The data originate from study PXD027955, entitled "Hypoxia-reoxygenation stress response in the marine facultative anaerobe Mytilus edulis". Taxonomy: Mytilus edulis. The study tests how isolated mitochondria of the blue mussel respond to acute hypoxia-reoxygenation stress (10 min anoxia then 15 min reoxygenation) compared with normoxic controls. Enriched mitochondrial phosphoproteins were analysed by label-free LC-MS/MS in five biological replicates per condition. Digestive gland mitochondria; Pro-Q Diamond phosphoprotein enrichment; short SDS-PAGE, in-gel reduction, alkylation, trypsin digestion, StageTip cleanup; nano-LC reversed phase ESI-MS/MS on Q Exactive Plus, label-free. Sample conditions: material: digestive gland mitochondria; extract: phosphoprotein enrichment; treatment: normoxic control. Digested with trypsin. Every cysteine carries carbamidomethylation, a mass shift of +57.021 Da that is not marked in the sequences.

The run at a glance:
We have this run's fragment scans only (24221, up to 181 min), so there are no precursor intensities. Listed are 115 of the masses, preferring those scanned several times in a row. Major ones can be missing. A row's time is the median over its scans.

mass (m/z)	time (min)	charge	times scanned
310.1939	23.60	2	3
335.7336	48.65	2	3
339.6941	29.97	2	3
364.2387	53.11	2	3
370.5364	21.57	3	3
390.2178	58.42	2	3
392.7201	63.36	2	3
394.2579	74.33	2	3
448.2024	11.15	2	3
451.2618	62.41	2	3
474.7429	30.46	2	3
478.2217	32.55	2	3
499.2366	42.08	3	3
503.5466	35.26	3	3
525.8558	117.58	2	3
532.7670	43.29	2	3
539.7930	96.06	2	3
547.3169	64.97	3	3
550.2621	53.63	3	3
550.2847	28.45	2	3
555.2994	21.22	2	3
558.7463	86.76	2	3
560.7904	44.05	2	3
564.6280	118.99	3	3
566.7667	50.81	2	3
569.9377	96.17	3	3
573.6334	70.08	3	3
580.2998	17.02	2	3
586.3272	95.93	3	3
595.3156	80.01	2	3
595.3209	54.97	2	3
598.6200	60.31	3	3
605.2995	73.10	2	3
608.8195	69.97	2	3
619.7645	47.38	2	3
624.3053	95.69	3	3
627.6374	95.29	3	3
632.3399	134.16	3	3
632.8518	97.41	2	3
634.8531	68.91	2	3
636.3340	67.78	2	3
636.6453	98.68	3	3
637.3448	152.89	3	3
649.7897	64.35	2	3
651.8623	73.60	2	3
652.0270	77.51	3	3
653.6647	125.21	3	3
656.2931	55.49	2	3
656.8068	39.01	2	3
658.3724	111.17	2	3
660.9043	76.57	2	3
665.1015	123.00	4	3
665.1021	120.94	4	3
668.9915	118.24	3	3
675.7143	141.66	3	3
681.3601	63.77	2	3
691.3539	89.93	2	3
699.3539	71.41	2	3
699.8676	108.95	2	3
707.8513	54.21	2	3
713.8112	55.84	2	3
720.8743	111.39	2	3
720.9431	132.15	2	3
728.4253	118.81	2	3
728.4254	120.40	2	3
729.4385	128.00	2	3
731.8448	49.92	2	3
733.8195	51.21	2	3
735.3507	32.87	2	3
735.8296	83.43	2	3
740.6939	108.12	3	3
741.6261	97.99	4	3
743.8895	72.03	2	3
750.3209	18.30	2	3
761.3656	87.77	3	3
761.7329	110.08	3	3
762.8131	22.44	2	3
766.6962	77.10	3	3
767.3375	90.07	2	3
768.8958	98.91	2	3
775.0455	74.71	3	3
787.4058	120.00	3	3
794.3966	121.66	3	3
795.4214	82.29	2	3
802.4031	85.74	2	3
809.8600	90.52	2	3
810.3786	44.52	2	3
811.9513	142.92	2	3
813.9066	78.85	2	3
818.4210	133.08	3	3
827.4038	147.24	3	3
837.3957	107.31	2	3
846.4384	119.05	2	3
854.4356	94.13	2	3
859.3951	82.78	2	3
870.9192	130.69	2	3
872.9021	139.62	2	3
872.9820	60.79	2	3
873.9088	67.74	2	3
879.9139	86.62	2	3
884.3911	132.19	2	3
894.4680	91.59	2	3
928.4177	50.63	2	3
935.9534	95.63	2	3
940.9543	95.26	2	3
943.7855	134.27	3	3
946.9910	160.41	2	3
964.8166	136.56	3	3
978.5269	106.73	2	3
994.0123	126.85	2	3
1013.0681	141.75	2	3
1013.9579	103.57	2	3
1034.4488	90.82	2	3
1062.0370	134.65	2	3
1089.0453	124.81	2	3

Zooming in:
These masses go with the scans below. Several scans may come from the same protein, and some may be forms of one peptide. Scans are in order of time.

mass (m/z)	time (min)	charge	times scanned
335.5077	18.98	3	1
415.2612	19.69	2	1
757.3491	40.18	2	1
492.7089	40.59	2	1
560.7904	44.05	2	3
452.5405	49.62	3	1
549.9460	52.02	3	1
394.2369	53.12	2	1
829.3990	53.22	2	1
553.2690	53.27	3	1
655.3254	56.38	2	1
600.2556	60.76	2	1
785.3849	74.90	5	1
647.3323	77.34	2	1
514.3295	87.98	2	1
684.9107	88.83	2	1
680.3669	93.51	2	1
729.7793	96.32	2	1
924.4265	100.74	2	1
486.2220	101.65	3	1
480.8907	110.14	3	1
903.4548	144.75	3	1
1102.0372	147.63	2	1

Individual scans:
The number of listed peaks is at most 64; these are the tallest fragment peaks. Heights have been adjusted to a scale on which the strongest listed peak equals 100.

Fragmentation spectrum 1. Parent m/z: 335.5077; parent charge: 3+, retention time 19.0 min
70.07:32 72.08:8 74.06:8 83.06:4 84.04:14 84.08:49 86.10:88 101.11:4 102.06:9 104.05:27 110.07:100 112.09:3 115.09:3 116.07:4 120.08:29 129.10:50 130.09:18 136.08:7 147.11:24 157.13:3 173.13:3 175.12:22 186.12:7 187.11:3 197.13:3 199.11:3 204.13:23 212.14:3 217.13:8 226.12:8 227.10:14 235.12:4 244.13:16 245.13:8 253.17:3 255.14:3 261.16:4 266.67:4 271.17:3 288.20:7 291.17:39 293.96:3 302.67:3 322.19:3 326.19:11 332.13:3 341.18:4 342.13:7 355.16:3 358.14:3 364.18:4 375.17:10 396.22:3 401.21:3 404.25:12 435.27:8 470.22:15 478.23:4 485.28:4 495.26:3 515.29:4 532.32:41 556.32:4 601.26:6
Assigned peaks: y_1 +K at 147.11, y_1^2 at 74.06, y_2 +G at 204.13, y_3 +S at 291.17, y_4 +I at 404.25, b_2 +KD at 244.13, b_3 +P at 341.18, b_4 +E at 470.22, b_5 +M at 601.26, y_1-H2O at 129.10, y_1-NH3 at 130.09, y_2-H2O at 186.12, y_2-NH3 at 187.11, b_2-H2O at 226.12, b_2-NH3 at 227.10, a_1 at 101.11, DPE internal at 342.13, PEM internal at 358.14, immonium P at 70.07, immonium E-H2O at 84.04, immonium K-NH3 at 84.08, immonium L/I at 86.10, immonium E at 102.06, immonium M at 104.05
Potential peptides: {"KDPEMISGK": 0.99}
Source protein: Mitochondrial pyruvate carrier-like protein,Mitochondrial pyruvate carrier 1,Probable mitochondrial pyruvate carrier 1 (MEDL_38706, A0A8S3T180)

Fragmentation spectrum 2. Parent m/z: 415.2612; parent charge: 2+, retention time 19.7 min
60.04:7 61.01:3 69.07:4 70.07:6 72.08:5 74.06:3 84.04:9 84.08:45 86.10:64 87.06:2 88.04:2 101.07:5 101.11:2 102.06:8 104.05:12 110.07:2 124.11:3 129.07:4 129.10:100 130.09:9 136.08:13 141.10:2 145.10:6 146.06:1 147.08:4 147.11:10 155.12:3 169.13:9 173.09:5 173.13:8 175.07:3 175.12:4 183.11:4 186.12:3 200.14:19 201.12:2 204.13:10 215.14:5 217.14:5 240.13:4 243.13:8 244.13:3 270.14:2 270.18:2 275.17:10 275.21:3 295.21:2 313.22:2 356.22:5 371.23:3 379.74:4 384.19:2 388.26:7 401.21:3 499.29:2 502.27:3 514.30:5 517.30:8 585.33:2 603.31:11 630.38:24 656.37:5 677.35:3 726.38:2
Assigned peaks: y_1 +K at 147.11, y_2 +G at 204.13, y_3 +A at 275.17, y_4 +L at 388.26, y_5 +E at 517.30, y_6 +L at 630.38, y_7^2 +K at 379.74, b_2 +AK at 200.14, b_3 +L at 313.22, y_1-H2O at 129.10, y_1-NH3 at 130.09, y_2-H2O at 186.12, y_4-NH3 at 371.23, y_5-H2O at 499.29, b_2-NH3 at 183.11, b_3-H2O at 295.21, LEL internal at 356.22, immonium E-H2O at 84.04, immonium K-NH3 at 84.08, immonium L/I at 86.10, immonium K at 101.11, immonium E at 102.06
Potential peptides: {"AKLELAGK": 0.99}
Source protein: Sorting nexin-2 (MEDL_19186, A0A8S3R6G4)
Further peaks fit a co-eluting peptide: TAAAPIER [z=2] - b_2 at 173.09, y_1 at 175.12, b_3 at 244.13, y_4 at 514.30, y_5 at 585.33, y_6 at 656.37

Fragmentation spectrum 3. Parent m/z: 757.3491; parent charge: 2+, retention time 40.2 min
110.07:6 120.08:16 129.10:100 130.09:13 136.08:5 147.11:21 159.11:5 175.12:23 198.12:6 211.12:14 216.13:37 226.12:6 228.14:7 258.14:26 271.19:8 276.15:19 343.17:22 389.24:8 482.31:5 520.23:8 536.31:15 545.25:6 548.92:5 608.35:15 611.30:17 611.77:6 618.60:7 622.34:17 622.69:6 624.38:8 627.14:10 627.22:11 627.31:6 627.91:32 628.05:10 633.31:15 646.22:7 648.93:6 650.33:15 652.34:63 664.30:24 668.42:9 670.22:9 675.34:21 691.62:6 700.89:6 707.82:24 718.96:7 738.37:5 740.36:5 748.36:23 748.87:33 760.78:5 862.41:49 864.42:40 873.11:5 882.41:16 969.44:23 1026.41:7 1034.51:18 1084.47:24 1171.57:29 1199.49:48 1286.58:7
Assigned peaks: y_1 +K at 147.11, y_2 +E at 276.15, y_3 +I at 389.24, y_4 +F at 536.31, y_6 +SD at 738.37, y_8 +GS at 882.41, y_9 +S at 969.44, y_10 +D at 1084.47, y_11 +D at 1199.49, y_12^2 +K at 664.30, y_13^2 +S at 707.82, b_5 at 545.25, y_1-H2O at 129.10, y_1-NH3 at 130.09, y_2-H2O at 258.14, y_5-H2O at 633.31, y_8-H2O at 864.42, a_2 at 159.11, immonium F at 120.08
Potential peptides: {"VSKDDSGSSDFIEK": 0.90}
Source protein: Sorting nexin-2 (MEDL_19186, A0A8S3R6G4)

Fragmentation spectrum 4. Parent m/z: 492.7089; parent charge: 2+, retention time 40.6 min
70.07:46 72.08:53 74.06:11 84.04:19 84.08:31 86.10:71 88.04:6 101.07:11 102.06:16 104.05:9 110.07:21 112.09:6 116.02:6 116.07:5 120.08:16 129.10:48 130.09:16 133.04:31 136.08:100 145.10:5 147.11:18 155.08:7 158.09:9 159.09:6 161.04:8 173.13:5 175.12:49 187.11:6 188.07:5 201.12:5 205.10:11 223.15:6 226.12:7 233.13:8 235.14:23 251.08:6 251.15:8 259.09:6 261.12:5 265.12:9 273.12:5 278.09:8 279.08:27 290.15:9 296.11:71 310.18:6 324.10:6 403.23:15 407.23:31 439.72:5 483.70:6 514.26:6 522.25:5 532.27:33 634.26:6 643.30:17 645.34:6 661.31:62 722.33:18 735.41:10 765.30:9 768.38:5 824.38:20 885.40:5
Assigned peaks: y_1 +R at 175.12, y_2 +D at 290.15, y_3 +L at 403.23, y_4 +E at 532.27, y_5 +E at 661.31, y_6 +Y at 824.38, b_2 +CY at 324.10, y_1-NH3 at 158.09, y_2-NH3 at 273.12, y_4-H2O at 514.26, y_5-H2O at 643.30, a_1 at 133.04, a_2 at 296.11, parent-H2O^2 at 483.70, EE internal at 259.09, immonium E-H2O at 84.04, immonium L/I at 86.10, immonium D at 88.04, immonium E at 102.06, immonium R-NH3 at 112.09, immonium Y at 136.08
Potential peptides: {"CYEELDR": 0.99}
Source protein: PTCD2 (MEDL_17303, A0A8S3R165)

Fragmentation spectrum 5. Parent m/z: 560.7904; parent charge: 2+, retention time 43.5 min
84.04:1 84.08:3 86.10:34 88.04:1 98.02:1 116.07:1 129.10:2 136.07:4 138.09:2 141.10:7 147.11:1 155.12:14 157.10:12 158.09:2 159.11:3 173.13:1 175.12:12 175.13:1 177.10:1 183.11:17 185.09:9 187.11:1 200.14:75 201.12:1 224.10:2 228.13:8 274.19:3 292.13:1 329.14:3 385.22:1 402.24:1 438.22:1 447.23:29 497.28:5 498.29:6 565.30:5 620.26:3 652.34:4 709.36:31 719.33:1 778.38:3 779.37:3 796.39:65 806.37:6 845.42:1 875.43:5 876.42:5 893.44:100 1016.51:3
Assigned peaks: y_1 +R at 175.12, y_2 +V at 274.19, y_3 +Q at 402.24, y_4 +Y at 565.30, y_5 +S at 652.34, y_6 +G at 709.36, y_7 +S at 796.39, y_8 +P at 893.44, y_8^2 at 447.23, b_2 +NL at 228.13, b_7 at 719.33, y_1-NH3 at 158.09, y_3-NH3 at 385.22, y_7-H2O at 778.38, y_7-NH3 at 779.37, y_8-H2O at 875.43, y_8-NH3 at 876.42, y_8-H2O^2 at 438.22, a_2 at 200.14, PS-CO internal at 157.10, PS internal at 185.09, YQ internal at 292.13, PSGS internal at 329.14, PSGSYQ internal at 620.26, immonium Q-NH3 at 84.04, immonium L/I at 86.10, immonium Y at 136.07
Potential peptides: {"NLPSGSYQVR": 0.99}
Source protein: Translocon-associated protein subunit delta (MEDL_66178, A0A8S3VLV0)

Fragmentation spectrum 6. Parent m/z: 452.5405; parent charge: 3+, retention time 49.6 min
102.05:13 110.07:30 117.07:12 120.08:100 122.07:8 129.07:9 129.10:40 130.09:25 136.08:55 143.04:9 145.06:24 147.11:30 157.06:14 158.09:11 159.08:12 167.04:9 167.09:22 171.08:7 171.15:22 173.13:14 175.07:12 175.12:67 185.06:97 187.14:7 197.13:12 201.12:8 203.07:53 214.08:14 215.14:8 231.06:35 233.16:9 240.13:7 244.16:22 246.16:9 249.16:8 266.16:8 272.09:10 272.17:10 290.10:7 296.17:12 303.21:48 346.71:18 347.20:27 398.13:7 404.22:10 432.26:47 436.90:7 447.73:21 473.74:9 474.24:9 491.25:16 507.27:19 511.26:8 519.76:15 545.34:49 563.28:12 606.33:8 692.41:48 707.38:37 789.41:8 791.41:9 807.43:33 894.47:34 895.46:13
Assigned peaks: y_1 +R at 175.12, y_2 +K at 303.21, y_3 +E at 432.26, y_4 +I at 545.34, y_5 +F at 692.41, y_5^2 at 346.71, y_6 +D at 807.43, y_6^2 at 404.22, y_7 +S at 894.47, y_7^2 at 447.73, y_8^2 +S at 491.25, y_9^2 +G at 519.76, y_10^2 +S at 563.28, b_2 +DD at 231.06, y_1-NH3 at 158.09, a_2 at 203.07, a_3 at 290.10, SG-CO internal at 117.07, SG internal at 145.06, SS-H2O internal at 157.06, SS internal at 175.07, immonium E at 102.05, immonium F at 120.08
Potential peptides: {"DDSGSSDFIEKR": 0.99}
Source protein: Sorting nexin-2 (MEDL_19186, A0A8S3R6G4)

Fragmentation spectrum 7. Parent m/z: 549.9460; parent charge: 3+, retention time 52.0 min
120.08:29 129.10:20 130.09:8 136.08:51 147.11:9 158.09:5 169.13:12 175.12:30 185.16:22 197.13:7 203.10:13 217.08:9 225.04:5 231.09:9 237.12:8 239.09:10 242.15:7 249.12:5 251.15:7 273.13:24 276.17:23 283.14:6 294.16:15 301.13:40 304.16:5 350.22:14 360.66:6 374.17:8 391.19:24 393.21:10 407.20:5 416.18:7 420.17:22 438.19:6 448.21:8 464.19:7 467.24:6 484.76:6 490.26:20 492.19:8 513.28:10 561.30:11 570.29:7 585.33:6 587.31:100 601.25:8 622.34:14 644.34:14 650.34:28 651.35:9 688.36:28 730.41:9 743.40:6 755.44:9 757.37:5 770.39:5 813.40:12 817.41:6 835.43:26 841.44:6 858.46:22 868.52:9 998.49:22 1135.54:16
Assigned peaks: y_1 +R at 175.12, y_2 +E at 304.16, y_3 +S at 391.19, y_4 +V at 490.26, y_5 +P at 587.31, y_5^2 at 294.16, y_6 +T at 688.36, y_7 +F at 835.43, y_8 +Y at 998.49, y_9 +H at 1135.54, b_3 +VIH at 350.22, b_4 +Y at 513.28, b_5 +H at 650.34, b_6 +Y at 813.40, b_6^2 at 407.20, y_1-NH3 at 158.09, y_3-NH3 at 374.17, y_4-NH3^2 at 237.12, y_5-NH3 at 570.29, y_7-H2O at 817.41, a_2 at 185.16, a_5 at 622.34, PV-CO internal at 169.13, PV internal at 197.13, SE internal at 217.08, FT internal at 249.12, IH internal at 251.15, HY-CO internal at 273.13, HY internal at 301.13, HYH internal at 438.19, YHY internal at 464.19, HYHY internal at 601.25, immonium F at 120.08, immonium Y at 136.08
Potential peptides: {"VIHYHYFTPVSER": 0.99}
Source protein: Mitochondrial pyruvate carrier-like protein,Mitochondrial pyruvate carrier 1,Probable mitochondrial pyruvate carrier 1 (MEDL_38706, A0A8S3T180)

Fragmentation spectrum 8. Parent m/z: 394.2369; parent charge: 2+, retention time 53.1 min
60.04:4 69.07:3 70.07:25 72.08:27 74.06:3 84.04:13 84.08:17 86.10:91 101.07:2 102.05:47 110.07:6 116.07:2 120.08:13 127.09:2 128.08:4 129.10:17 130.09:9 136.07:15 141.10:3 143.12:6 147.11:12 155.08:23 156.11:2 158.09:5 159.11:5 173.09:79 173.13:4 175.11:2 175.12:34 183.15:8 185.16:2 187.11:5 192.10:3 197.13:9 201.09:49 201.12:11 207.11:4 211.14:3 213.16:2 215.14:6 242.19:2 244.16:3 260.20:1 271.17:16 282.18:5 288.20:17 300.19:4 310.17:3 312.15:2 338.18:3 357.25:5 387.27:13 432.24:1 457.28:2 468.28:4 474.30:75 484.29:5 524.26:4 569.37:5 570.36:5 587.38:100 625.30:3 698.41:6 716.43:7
Assigned peaks: y_1 +R at 175.12, y_2 +L at 288.20, y_3 +V at 387.27, y_4 +S at 474.30, y_5 +L at 587.38, y_6 +E at 716.43, b_2 +AE at 201.09, y_1-NH3 at 158.09, y_2-NH3 at 271.17, y_4-NH3 at 457.28, y_5-H2O at 569.37, y_5-NH3 at 570.36, y_6-H2O at 698.41, a_2 at 173.09, SV-CO internal at 159.11, LS-CO internal at 173.13, VL-CO internal at 185.16, SV internal at 187.11, LS internal at 201.12, VL internal at 213.16, LSV-H2O internal at 282.18, LSV internal at 300.19, immonium S at 60.04, immonium V at 72.08, immonium E-H2O at 84.04, immonium L/I at 86.10, immonium E at 102.05
Potential peptides: {"AELSVLR": 0.99}
Source protein: Sorting nexin-2 (MEDL_19186, A0A8S3R6G4)

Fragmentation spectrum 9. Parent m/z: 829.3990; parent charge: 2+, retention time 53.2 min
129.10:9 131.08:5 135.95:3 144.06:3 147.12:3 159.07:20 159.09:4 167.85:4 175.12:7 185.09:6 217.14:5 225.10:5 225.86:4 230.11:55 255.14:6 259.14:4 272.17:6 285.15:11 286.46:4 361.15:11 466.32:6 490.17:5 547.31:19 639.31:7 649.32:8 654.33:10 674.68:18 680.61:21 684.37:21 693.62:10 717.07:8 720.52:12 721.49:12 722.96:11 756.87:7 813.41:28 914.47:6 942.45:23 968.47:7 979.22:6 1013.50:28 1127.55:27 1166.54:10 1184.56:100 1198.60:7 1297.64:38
Assigned peaks: y_1 +R at 175.12, y_5 at 547.31, y_6 +H at 684.37, y_7 +E at 813.41, y_8 +E at 942.45, y_9 +A at 1013.50, y_10 +N at 1127.55, y_11 +G at 1184.56, y_12 +L at 1297.64, y_12^2 at 649.32, b_2 +SA at 159.07, b_3 +A at 230.11, b_4 +M at 361.15, y_11-H2O at 1166.54, a_2 at 131.08, LGN internal at 285.15
Potential peptides: {"SAAMLGNAEEHTALSR": 0.99}
Source protein: Sorting nexin-2 (MEDL_19186, A0A8S3R6G4)

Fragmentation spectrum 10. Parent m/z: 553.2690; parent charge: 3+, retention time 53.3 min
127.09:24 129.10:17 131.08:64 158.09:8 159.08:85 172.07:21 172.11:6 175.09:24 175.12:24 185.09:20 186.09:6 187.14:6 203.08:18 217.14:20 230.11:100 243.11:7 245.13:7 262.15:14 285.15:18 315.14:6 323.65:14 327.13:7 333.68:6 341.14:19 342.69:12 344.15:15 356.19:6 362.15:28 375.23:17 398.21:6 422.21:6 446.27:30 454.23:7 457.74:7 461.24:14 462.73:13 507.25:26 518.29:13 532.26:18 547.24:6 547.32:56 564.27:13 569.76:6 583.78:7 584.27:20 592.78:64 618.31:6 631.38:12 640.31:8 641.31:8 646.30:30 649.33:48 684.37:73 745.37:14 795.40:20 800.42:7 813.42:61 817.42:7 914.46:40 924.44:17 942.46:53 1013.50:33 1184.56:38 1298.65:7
The same neutral mass as scan 9, in a different charge state and at about the same time. Shared peaks include that scan's y_1, y_5, y_6, y_7, y_8, y_9, y_11 and y_12^2.
Assigned peaks: y_1 +R at 175.12, y_2 +S at 262.15, y_3 +L at 375.23, y_4 +A at 446.27, y_5 +T at 547.32, y_6 +H at 684.37, y_6^2 at 342.69, y_7 +E at 813.42, y_8 +E at 942.46, y_9 +A at 1013.50, y_9^2 at 507.25, y_10^2 +N at 564.27, y_11 +G at 1184.56, y_11^2 at 592.78, y_12^2 +L at 649.33, b_2 +SA at 159.08, b_3 +A at 230.11, y_1-NH3 at 158.09, y_2-NH3 at 245.13, y_6-H2O^2 at 333.68, y_7-H2O at 795.40, y_7-H2O^2 at 398.21, y_8-H2O at 924.44, y_8-H2O^2 at 462.73, y_11-H2O^2 at 583.78, y_11-NH3^2 at 584.27, y_12-H2O^2 at 640.31, b_11-H2O^2 at 547.24, a_2 at 131.08, GN internal at 172.07, AM-CO internal at 175.09, NA internal at 186.09, AM internal at 203.08, GNA internal at 243.11, LGN internal at 285.15, LGNA internal at 356.19
Potential peptides: {"SAAMLGNAEEHTALSR": 0.99}
Source protein: Sorting nexin-2 (MEDL_19186, A0A8S3R6G4)

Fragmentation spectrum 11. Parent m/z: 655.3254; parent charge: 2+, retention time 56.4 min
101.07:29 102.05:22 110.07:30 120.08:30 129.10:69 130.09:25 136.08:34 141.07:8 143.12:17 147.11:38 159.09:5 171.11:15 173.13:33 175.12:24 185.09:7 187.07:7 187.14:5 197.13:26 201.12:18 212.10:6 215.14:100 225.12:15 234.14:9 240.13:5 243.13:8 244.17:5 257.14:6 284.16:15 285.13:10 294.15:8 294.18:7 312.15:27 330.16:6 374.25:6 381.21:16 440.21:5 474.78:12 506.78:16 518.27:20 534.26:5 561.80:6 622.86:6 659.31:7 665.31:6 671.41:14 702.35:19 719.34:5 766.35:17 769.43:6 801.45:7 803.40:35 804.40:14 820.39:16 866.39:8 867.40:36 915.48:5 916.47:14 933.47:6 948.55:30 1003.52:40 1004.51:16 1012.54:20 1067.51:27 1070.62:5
Assigned peaks: y_1 +K at 147.11, y_2 +S at 234.14, y_3 +F at 381.21, y_4 +H at 518.27, y_5 +M[Oxidation] at 665.31, y_6 +T at 766.35, y_7 +T at 867.40, y_9 +SL at 1067.51, y_9^2 at 534.26, b_2 +EL at 243.13, b_3 +S at 330.16, y_1-H2O at 129.10, y_1-NH3 at 130.09, y_6-CH4SO at 702.35, y_7-CH4SO at 803.40, y_9-CH4SO at 1003.52, b_2-H2O at 225.12, b_3-H2O at 312.15, a_1 at 102.05, a_2 at 215.14, immonium H at 110.07, immonium F at 120.08
Potential peptides: {"ELSLTTM[Oxidation]HFSK": 0.99}
Source protein: Sorting nexin-2 (MEDL_19186, A0A8S3R6G4)

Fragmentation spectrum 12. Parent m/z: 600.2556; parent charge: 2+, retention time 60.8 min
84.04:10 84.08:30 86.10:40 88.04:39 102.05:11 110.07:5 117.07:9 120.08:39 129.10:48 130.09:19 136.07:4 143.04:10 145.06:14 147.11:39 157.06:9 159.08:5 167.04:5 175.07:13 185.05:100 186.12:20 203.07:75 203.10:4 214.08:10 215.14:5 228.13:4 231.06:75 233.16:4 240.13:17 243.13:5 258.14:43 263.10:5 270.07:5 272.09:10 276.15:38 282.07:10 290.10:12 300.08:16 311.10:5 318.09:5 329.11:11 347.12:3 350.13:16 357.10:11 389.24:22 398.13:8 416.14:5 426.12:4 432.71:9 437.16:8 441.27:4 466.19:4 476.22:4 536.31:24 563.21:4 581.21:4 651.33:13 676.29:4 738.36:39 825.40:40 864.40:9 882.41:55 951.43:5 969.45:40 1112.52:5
Relative to scan 6, this peptide measures about 156.10 Da lighter. Shared peaks include that scan's b_2. Moved by the same mass: that scan's y_2 to 147.11 (y_1 here), y_3 to 276.15 (y_2 here), y_4 to 389.24 (y_3 here), y_5 to 536.31 (y_4 here), y_6 to 651.33 (y_5 here).
Assigned peaks: y_1 +K at 147.11, y_2 +E at 276.15, y_3 +I at 389.24, y_4 +F at 536.31, y_5 +D at 651.33, y_6 +S at 738.36, y_7 +S at 825.40, y_8 +G at 882.41, y_9 +S at 969.45, b_2 +DD at 231.06, b_3 +S at 318.09, y_1-H2O at 129.10, y_1-NH3 at 130.09, y_2-H2O at 258.14, y_8-H2O at 864.40, y_8-H2O^2 at 432.71, y_9-H2O at 951.43, y_9-H2O^2 at 476.22, b_3-H2O at 300.08, b_4-H2O at 357.10, a_1 at 88.04, a_2 at 203.07, a_3 at 290.10, SG-CO internal at 117.07, SG internal at 145.06, SS-H2O internal at 157.06, SS internal at 175.07, IE-CO internal at 215.14, IE internal at 243.13, DF internal at 263.10, DSGS internal at 347.12, SDF internal at 350.13, SSDF internal at 437.16, immonium E-H2O at 84.04, immonium K-NH3 at 84.08, immonium L/I at 86.10, immonium E at 102.05, immonium F at 120.08
Potential peptides: {"DDSGSSDFIEK": 0.99}
Source protein: Sorting nexin-2 (MEDL_19186, A0A8S3R6G4)

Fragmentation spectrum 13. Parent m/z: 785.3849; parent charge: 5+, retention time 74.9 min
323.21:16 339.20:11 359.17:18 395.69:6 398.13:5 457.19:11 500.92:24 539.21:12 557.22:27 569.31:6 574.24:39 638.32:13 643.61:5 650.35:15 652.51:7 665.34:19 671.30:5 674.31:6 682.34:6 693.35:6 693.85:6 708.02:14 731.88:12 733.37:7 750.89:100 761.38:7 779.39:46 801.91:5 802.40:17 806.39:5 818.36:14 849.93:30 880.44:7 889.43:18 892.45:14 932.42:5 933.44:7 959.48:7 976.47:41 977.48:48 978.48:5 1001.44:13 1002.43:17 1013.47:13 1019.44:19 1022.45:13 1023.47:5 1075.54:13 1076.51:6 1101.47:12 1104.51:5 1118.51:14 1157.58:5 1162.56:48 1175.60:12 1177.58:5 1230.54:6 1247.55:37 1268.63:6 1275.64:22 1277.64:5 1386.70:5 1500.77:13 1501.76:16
Assigned peaks: y_7 at 665.34, y_8 +H at 802.40, y_9 +S at 889.43, y_10 +S at 976.47, y_11 +V at 1075.54, y_12 +S at 1162.56, y_13 +I at 1275.64, y_13^2 at 638.32, y_15 +PQ at 1500.77, y_15^2 at 750.89, y_15^3 at 500.92, y_17^2 +PT at 849.93, y_26^3 at 892.45, b_5 at 574.24, b_6 +P at 671.30, b_7 +F at 818.36, b_8 +N at 932.42, b_9 +S at 1019.44, b_10 +V at 1118.51, b_11 +E at 1247.55, b_18^2 at 1013.47, y_14-NH3 at 1386.70, y_14-H2O^2 at 693.35, y_14-NH3^2 at 693.85, b_5-NH3 at 557.22, b_9-H2O at 1001.44, b_10-NH3 at 1101.47, b_11-NH3 at 1230.54, PPK internal at 323.21, PQI internal at 339.20, NPF internal at 359.17, PTEE internal at 457.19, PPKPTE internal at 650.35, PFNSVE internal at 674.31, PKPTEE internal at 682.34, y_15 13C at 1501.76
Potential peptides: {"KDESNPFNSVEPPKPTEEPTPTPQISVSSHSSSSAVK as its M+1 isotope": 0.90}
Source protein: a variant or close relative of Sorting nexin-2 (MEDL_19186, A0A8S3R6G4)

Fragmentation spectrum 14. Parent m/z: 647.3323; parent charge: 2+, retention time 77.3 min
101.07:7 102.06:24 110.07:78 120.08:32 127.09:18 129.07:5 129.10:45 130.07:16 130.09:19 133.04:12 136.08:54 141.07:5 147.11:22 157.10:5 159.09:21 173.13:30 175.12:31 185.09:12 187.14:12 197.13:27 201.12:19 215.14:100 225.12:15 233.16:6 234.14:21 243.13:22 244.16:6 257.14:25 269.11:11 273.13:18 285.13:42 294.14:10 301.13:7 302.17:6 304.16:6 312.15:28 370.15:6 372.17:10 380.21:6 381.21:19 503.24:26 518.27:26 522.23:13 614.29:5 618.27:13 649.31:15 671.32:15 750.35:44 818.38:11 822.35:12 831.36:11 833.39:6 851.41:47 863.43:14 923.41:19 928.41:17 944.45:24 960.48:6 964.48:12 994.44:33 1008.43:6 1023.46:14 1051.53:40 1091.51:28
Compared with scan 11, this peptide measures about 15.99 Da lighter. The peaks in common include that scan's b_2, y_1, y_2, y_3 and y_4. Moved by the same mass: scan 11's y_5 to 649.31, y_6 to 750.35, y_7 to 851.41, y_9 to 1051.53.
Assigned peaks: y_1 +K at 147.11, y_2 +S at 234.14, y_3 +F at 381.21, y_4 +H at 518.27, y_5 +M at 649.31, y_6 +T at 750.35, y_7 +T at 851.41, y_8 +L at 964.48, y_9 +S at 1051.53, b_2 +EL at 243.13, y_1-H2O at 129.10, y_1-NH3 at 130.09, y_7-H2O at 833.39, b_2-H2O at 225.12, b_3-H2O at 312.15, a_1 at 102.06, a_2 at 215.14, a_3 at 302.17, LS-CO internal at 173.13, LS internal at 201.12, HF-CO internal at 257.14, MH internal at 269.11, HF internal at 285.13, TMH internal at 370.15, HFS internal at 372.17, immonium H at 110.07, immonium F at 120.08
Potential peptides: {"ELSLTTMHFSK": 0.99}
Source protein: Sorting nexin-2 (MEDL_19186, A0A8S3R6G4)

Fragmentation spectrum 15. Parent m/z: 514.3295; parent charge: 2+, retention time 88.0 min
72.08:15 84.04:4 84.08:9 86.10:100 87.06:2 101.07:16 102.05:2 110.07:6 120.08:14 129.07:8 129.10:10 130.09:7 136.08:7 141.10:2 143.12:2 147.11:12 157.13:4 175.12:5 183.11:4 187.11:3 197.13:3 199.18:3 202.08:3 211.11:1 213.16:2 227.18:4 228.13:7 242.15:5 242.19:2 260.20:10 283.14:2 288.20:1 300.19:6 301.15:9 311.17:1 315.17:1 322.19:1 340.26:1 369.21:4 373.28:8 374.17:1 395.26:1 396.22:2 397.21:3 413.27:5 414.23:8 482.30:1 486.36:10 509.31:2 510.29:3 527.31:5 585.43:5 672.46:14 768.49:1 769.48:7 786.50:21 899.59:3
Assigned peaks: y_1 +K at 147.11, y_2 +L at 260.20, y_3 +L at 373.28, y_4 +L at 486.36, y_5 +V at 585.43, y_6 +S at 672.46, y_7 +N at 786.50, y_8 +L at 899.59, b_2 +GA at 129.07, b_3 +L at 242.15, y_1-H2O at 129.10, y_1-NH3 at 130.09, y_2-H2O at 242.19, y_7-H2O at 768.49, y_7-NH3 at 769.48, a_2 at 101.07, SV internal at 187.11, LL-CO internal at 199.18, NS internal at 202.08, VL internal at 213.16, LL internal at 227.18, LN internal at 228.13, NSV-H2O internal at 283.14, SVL internal at 300.19, NSV internal at 301.15, LNS internal at 315.17, LLL internal at 340.26, LNSV internal at 414.23, immonium V at 72.08, immonium K-NH3 at 84.08, immonium L/I at 86.10, immonium N at 87.06
Potential peptides: {"GALNSVLLLK": 0.99}
Source protein: L-serine ammonia-lyase (MEDL_10486, A0A8S3QQ52)

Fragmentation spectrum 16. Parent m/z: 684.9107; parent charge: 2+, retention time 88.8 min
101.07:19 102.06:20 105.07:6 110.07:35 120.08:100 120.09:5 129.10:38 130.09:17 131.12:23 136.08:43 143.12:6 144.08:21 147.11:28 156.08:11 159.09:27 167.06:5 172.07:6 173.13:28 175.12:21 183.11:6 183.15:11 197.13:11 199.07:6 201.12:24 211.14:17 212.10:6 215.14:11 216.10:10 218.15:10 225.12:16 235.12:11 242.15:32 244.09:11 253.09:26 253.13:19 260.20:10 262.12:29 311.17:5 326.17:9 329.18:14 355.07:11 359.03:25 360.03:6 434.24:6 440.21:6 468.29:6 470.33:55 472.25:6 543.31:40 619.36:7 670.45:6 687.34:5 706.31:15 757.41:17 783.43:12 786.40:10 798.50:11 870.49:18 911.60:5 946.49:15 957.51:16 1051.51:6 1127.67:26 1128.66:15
Assigned peaks: y_1 +K at 147.11, y_2 +I at 260.20, y_4 +PL at 470.33, y_6 +SL at 670.45, y_7 +Q at 798.50, y_8 +I at 911.60, y_10 +SE at 1127.67, b_2 +IQ at 242.15, b_3 +S at 329.18, b_7 at 786.40, y_1-H2O at 129.10, y_1-NH3 at 130.09, y_11-H2O^2 at 619.36, b_2-NH3 at 225.12, b_3-H2O at 311.17, b_4-H2O at 440.21, immonium Q at 101.07, immonium E at 102.06
Potential peptides: {"IQSEIQSLPLIK": 0.99}
Source protein: Vitellogenin domain-containing protein (MEDL_25644, A0A8S3RR39)

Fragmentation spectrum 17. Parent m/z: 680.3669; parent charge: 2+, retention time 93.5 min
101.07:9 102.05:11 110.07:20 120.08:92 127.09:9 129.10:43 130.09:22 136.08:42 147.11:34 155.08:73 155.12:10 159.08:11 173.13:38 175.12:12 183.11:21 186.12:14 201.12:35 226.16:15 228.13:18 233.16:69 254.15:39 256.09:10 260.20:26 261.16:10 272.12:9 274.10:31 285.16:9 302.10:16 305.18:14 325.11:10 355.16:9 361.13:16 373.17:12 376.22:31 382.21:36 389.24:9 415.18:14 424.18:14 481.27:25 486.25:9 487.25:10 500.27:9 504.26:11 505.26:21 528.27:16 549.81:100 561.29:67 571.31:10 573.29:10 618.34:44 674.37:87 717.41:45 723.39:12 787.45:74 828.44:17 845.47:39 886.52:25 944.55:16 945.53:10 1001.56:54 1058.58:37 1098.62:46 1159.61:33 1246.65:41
Assigned peaks: y_1 +K at 147.11, y_2 +L at 260.20, y_3 +E at 389.24, y_4 +D at 504.26, y_5 +G at 561.29, y_6 +L at 674.37, y_7 +I at 787.45, y_8 +V at 886.52, y_9 +D at 1001.56, y_10 +G at 1058.58, y_11 +T at 1159.61, y_12 +S at 1246.65, b_2 +IS at 201.12, b_6 at 573.29, y_1-H2O at 129.10, y_1-NH3 at 130.09, y_4-H2O at 486.25, y_11-H2O^2 at 571.31, b_2-H2O at 183.11, a_2 at 173.13, TGD-H2O internal at 256.09, GDV internal at 272.12, TGD internal at 274.10, GDE internal at 302.10, STGD internal at 361.13, TGDV internal at 373.17, LGDE internal at 415.18, immonium E at 102.05
Potential peptides: {"ISTGDVILGDELK": 0.90}
Source protein: PTCD2 (MEDL_17303, A0A8S3R165)
Further peaks fit a co-eluting peptide: FIPGVQVLEAGTK [z=2] - b_2 at 261.16, y_3 at 305.18, y_4 at 376.22, y_5 at 505.26, y_6 at 618.34, y_7 at 717.41, y_8 at 845.47, y_11 at 1098.62

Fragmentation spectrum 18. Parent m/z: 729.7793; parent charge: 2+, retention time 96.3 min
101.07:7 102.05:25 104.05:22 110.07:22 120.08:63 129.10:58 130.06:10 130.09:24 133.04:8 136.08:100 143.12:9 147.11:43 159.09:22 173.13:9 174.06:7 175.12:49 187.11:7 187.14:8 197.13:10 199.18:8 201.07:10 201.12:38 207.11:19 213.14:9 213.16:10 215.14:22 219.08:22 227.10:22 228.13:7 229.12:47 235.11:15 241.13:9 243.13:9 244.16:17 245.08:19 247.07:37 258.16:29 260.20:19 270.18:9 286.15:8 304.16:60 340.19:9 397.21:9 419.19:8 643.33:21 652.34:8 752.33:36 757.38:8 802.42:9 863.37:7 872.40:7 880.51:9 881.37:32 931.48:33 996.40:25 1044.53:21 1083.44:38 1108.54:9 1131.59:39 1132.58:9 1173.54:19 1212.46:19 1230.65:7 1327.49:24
Assigned peaks: y_1 +R at 175.12, y_2 +E at 304.16, y_3 +D at 419.19, y_5 +WF at 752.33, y_6 +E at 881.37, y_7 +D at 996.40, y_8 +S at 1083.44, y_9 +E at 1212.46, y_10 +D at 1327.49, b_2 +MD at 247.07, y_2-H2O at 286.15, y_6-H2O at 863.37, a_2 at 219.08, immonium E at 102.05, immonium M at 104.05, immonium F at 120.08, immonium W at 159.09
Potential peptides: {"MDESDEWFDER": 0.99}
Source protein: Sorting nexin-2 (MEDL_19186, A0A8S3R6G4)

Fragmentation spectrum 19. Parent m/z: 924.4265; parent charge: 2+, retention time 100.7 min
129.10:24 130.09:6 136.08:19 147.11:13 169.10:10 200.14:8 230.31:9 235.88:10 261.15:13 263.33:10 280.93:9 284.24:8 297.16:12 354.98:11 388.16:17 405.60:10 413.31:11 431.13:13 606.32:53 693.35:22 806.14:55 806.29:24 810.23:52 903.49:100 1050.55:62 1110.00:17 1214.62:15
Assigned peaks: y_1 +K at 147.11, y_2 +N at 261.15, y_5 +PTF at 606.32, y_6 +S at 693.35, y_8 +PL at 903.49, y_9 +F at 1050.55, b_3 +INC at 388.16, y_1-H2O at 129.10, y_1-NH3 at 130.09, a_2 at 200.14, immonium Y at 136.08
Potential peptides: {"INCCSYFPLSPTFNK": 0.99}
Source protein: SLC23A1 (MEDL_3511, A0A8S3PYL8)

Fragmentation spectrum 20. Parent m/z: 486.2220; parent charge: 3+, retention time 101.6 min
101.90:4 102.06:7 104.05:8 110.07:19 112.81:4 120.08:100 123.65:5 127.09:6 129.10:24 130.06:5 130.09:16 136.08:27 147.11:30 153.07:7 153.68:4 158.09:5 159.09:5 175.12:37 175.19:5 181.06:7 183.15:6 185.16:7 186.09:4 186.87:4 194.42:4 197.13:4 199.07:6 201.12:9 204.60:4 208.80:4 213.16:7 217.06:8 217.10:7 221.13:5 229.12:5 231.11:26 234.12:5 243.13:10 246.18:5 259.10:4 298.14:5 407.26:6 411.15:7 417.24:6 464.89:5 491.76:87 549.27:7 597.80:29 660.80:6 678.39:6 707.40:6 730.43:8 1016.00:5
Assigned peaks: y_1 +R at 175.12, y_3 +LE at 417.24, y_7^2 at 491.76, y_8^2 +D at 549.27, y_9^2 +P at 597.80, y_1-NH3 at 158.09, b_2-CH4SO at 199.07, b_4-CH4SO at 411.15, parent-CH4SO^3 at 464.89, LE internal at 243.13, immonium E at 102.06, immonium M at 104.05, immonium F at 120.08
Potential peptides: {"M[Oxidation]DPDFRDFLER": 0.99}
Source protein: Sorting nexin-2 (MEDL_19186, A0A8S3R6G4)

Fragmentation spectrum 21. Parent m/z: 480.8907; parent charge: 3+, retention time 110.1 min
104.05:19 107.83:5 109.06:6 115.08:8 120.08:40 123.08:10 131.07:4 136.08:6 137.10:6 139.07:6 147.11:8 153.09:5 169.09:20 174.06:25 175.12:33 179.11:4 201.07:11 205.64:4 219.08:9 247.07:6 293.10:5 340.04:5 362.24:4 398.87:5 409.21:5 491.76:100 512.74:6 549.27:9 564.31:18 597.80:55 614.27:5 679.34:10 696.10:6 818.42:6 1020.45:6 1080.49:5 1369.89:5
Against scan 20, the neutral mass is about 15.99 Da lighter. The peaks in common include scan 20's y_1, y_7^2, y_8^2 and y_9^2.
Assigned peaks: y_1 +R at 175.12, y_4 +FLE at 564.31, y_5 +D at 679.34, y_7^2 +FR at 491.76, y_8^2 +D at 549.27, y_9^2 +P at 597.80, y_9^3 at 398.87, b_2 +MD at 247.07, y_6-NH3 at 818.42, a_2 at 219.08, immonium M at 104.05, immonium F at 120.08
Potential peptides: {"MDPDFRDFLER": 0.99}
Source protein: Sorting nexin-2 (MEDL_19186, A0A8S3R6G4)

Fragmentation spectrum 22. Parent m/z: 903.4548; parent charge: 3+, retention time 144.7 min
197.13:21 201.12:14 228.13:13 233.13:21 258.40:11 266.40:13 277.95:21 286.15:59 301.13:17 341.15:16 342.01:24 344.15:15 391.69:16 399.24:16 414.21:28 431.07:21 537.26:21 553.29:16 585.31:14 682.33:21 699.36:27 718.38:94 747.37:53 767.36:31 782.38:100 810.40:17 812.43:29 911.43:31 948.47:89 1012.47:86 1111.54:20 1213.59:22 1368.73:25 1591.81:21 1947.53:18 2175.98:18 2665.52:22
Assigned peaks: no assignments
Potential peptides: none found

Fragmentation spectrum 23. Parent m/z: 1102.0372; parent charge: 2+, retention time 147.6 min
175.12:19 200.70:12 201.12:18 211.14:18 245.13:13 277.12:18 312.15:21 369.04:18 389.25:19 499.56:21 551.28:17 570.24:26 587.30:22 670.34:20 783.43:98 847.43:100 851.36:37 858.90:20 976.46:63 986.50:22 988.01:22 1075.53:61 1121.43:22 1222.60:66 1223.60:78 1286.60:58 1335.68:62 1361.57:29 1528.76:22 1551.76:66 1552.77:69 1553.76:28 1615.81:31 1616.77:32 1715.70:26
Assigned peaks: y_1 +R at 175.12, y_3 +TL at 389.25, y_7 at 847.43, y_8 +E at 976.46, y_10 +FY at 1286.60, y_12 +EL at 1528.76, b_6 at 587.30, b_14 at 1551.76, y_7-CH4SO at 783.43, y_9-CH4SO at 1075.53, y_10-CH4SO at 1222.60, b_3-H2O at 312.15, a_2 at 201.12, y_10-CH4SO 13C at 1223.60, b_14 13C at 1552.77
Potential peptides: {"DLTTGVSELFYEPVM[Oxidation]DTLR as its M+1 isotope": 0.90}
Source protein: VPS13A_C (MEDL_26415, A0A8S3S0G9)

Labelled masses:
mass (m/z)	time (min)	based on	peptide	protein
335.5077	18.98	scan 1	KDPEMISGK	Mitochondrial pyruvate carrier-like protein,Mitochondrial pyruvate carrier 1,Probable mitochondrial pyruvate carrier 1 (A0A8S3T180)
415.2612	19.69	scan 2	AKLELAGK	Sorting nexin-2 (A0A8S3R6G4)
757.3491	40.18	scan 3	VSKDDSGSSDFIEK	Sorting nexin-2 (A0A8S3R6G4)
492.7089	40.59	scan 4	CYEELDR	PTCD2 (A0A8S3R165)
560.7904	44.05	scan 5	NLPSGSYQVR	Translocon-associated protein subunit delta (A0A8S3VLV0)
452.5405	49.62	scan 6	DDSGSSDFIEKR	Sorting nexin-2 (A0A8S3R6G4)
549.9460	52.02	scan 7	VIHYHYFTPVSER	Mitochondrial pyruvate carrier-like protein,Mitochondrial pyruvate carrier 1,Probable mitochondrial pyruvate carrier 1 (A0A8S3T180)
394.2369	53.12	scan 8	AELSVLR	Sorting nexin-2 (A0A8S3R6G4)
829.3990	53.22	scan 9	SAAMLGNAEEHTALSR	Sorting nexin-2 (A0A8S3R6G4)
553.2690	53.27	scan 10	SAAMLGNAEEHTALSR	Sorting nexin-2 (A0A8S3R6G4)
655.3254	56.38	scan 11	ELSLTTM[Oxidation]HFSK	Sorting nexin-2 (A0A8S3R6G4)
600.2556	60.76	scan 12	DDSGSSDFIEK	Sorting nexin-2 (A0A8S3R6G4)
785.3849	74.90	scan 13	KDESNPFNSVEPPKPTEEPTPTPQISVSSHSSSSAVK as its M+1 isotope	a variant or close relative of Sorting nexin-2 (A0A8S3R6G4)
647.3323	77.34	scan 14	ELSLTTMHFSK	Sorting nexin-2 (A0A8S3R6G4)
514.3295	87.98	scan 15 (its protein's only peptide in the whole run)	GALNSVLLLK	L-serine ammonia-lyase (A0A8S3QQ52) (rests on one peptide)
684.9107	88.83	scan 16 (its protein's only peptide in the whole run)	IQSEIQSLPLIK	Vitellogenin domain-containing protein (A0A8S3RR39) (rests on one peptide)
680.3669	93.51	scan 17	ISTGDVILGDELK	PTCD2 (A0A8S3R165)
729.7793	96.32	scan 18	MDESDEWFDER	Sorting nexin-2 (A0A8S3R6G4)
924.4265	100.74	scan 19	INCCSYFPLSPTFNK	SLC23A1 (A0A8S3PYL8)
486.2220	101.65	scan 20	M[Oxidation]DPDFRDFLER	Sorting nexin-2 (A0A8S3R6G4)
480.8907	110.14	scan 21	MDPDFRDFLER	Sorting nexin-2 (A0A8S3R6G4)
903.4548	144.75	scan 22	no label	-
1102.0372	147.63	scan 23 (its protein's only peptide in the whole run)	DLTTGVSELFYEPVM[Oxidation]DTLR as its M+1 isotope	VPS13A_C (A0A8S3S0G9) (rests on one peptide)

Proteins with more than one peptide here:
- Scans 1 and 7: 2 peptides of Mitochondrial pyruvate carrier-like protein,Mitochondrial pyruvate carrier 1,Probable mitochondrial pyruvate carrier 1 (MEDL_38706, A0A8S3T180). These scans cover residues 44-52 and 96-108 of its 530 residues.
- Scans 2, 3, 6, 8, 9, 10, 11, 12, 13, 14, 18, 20 and 21: 10 peptides of Sorting nexin-2 (MEDL_19186, A0A8S3R6G4) or of its close relatives.
- Scans 4 and 17: 2 peptides of PTCD2 (MEDL_17303, A0A8S3R165). These scans cover residues 61-73 and 166-172 of its 372 residues.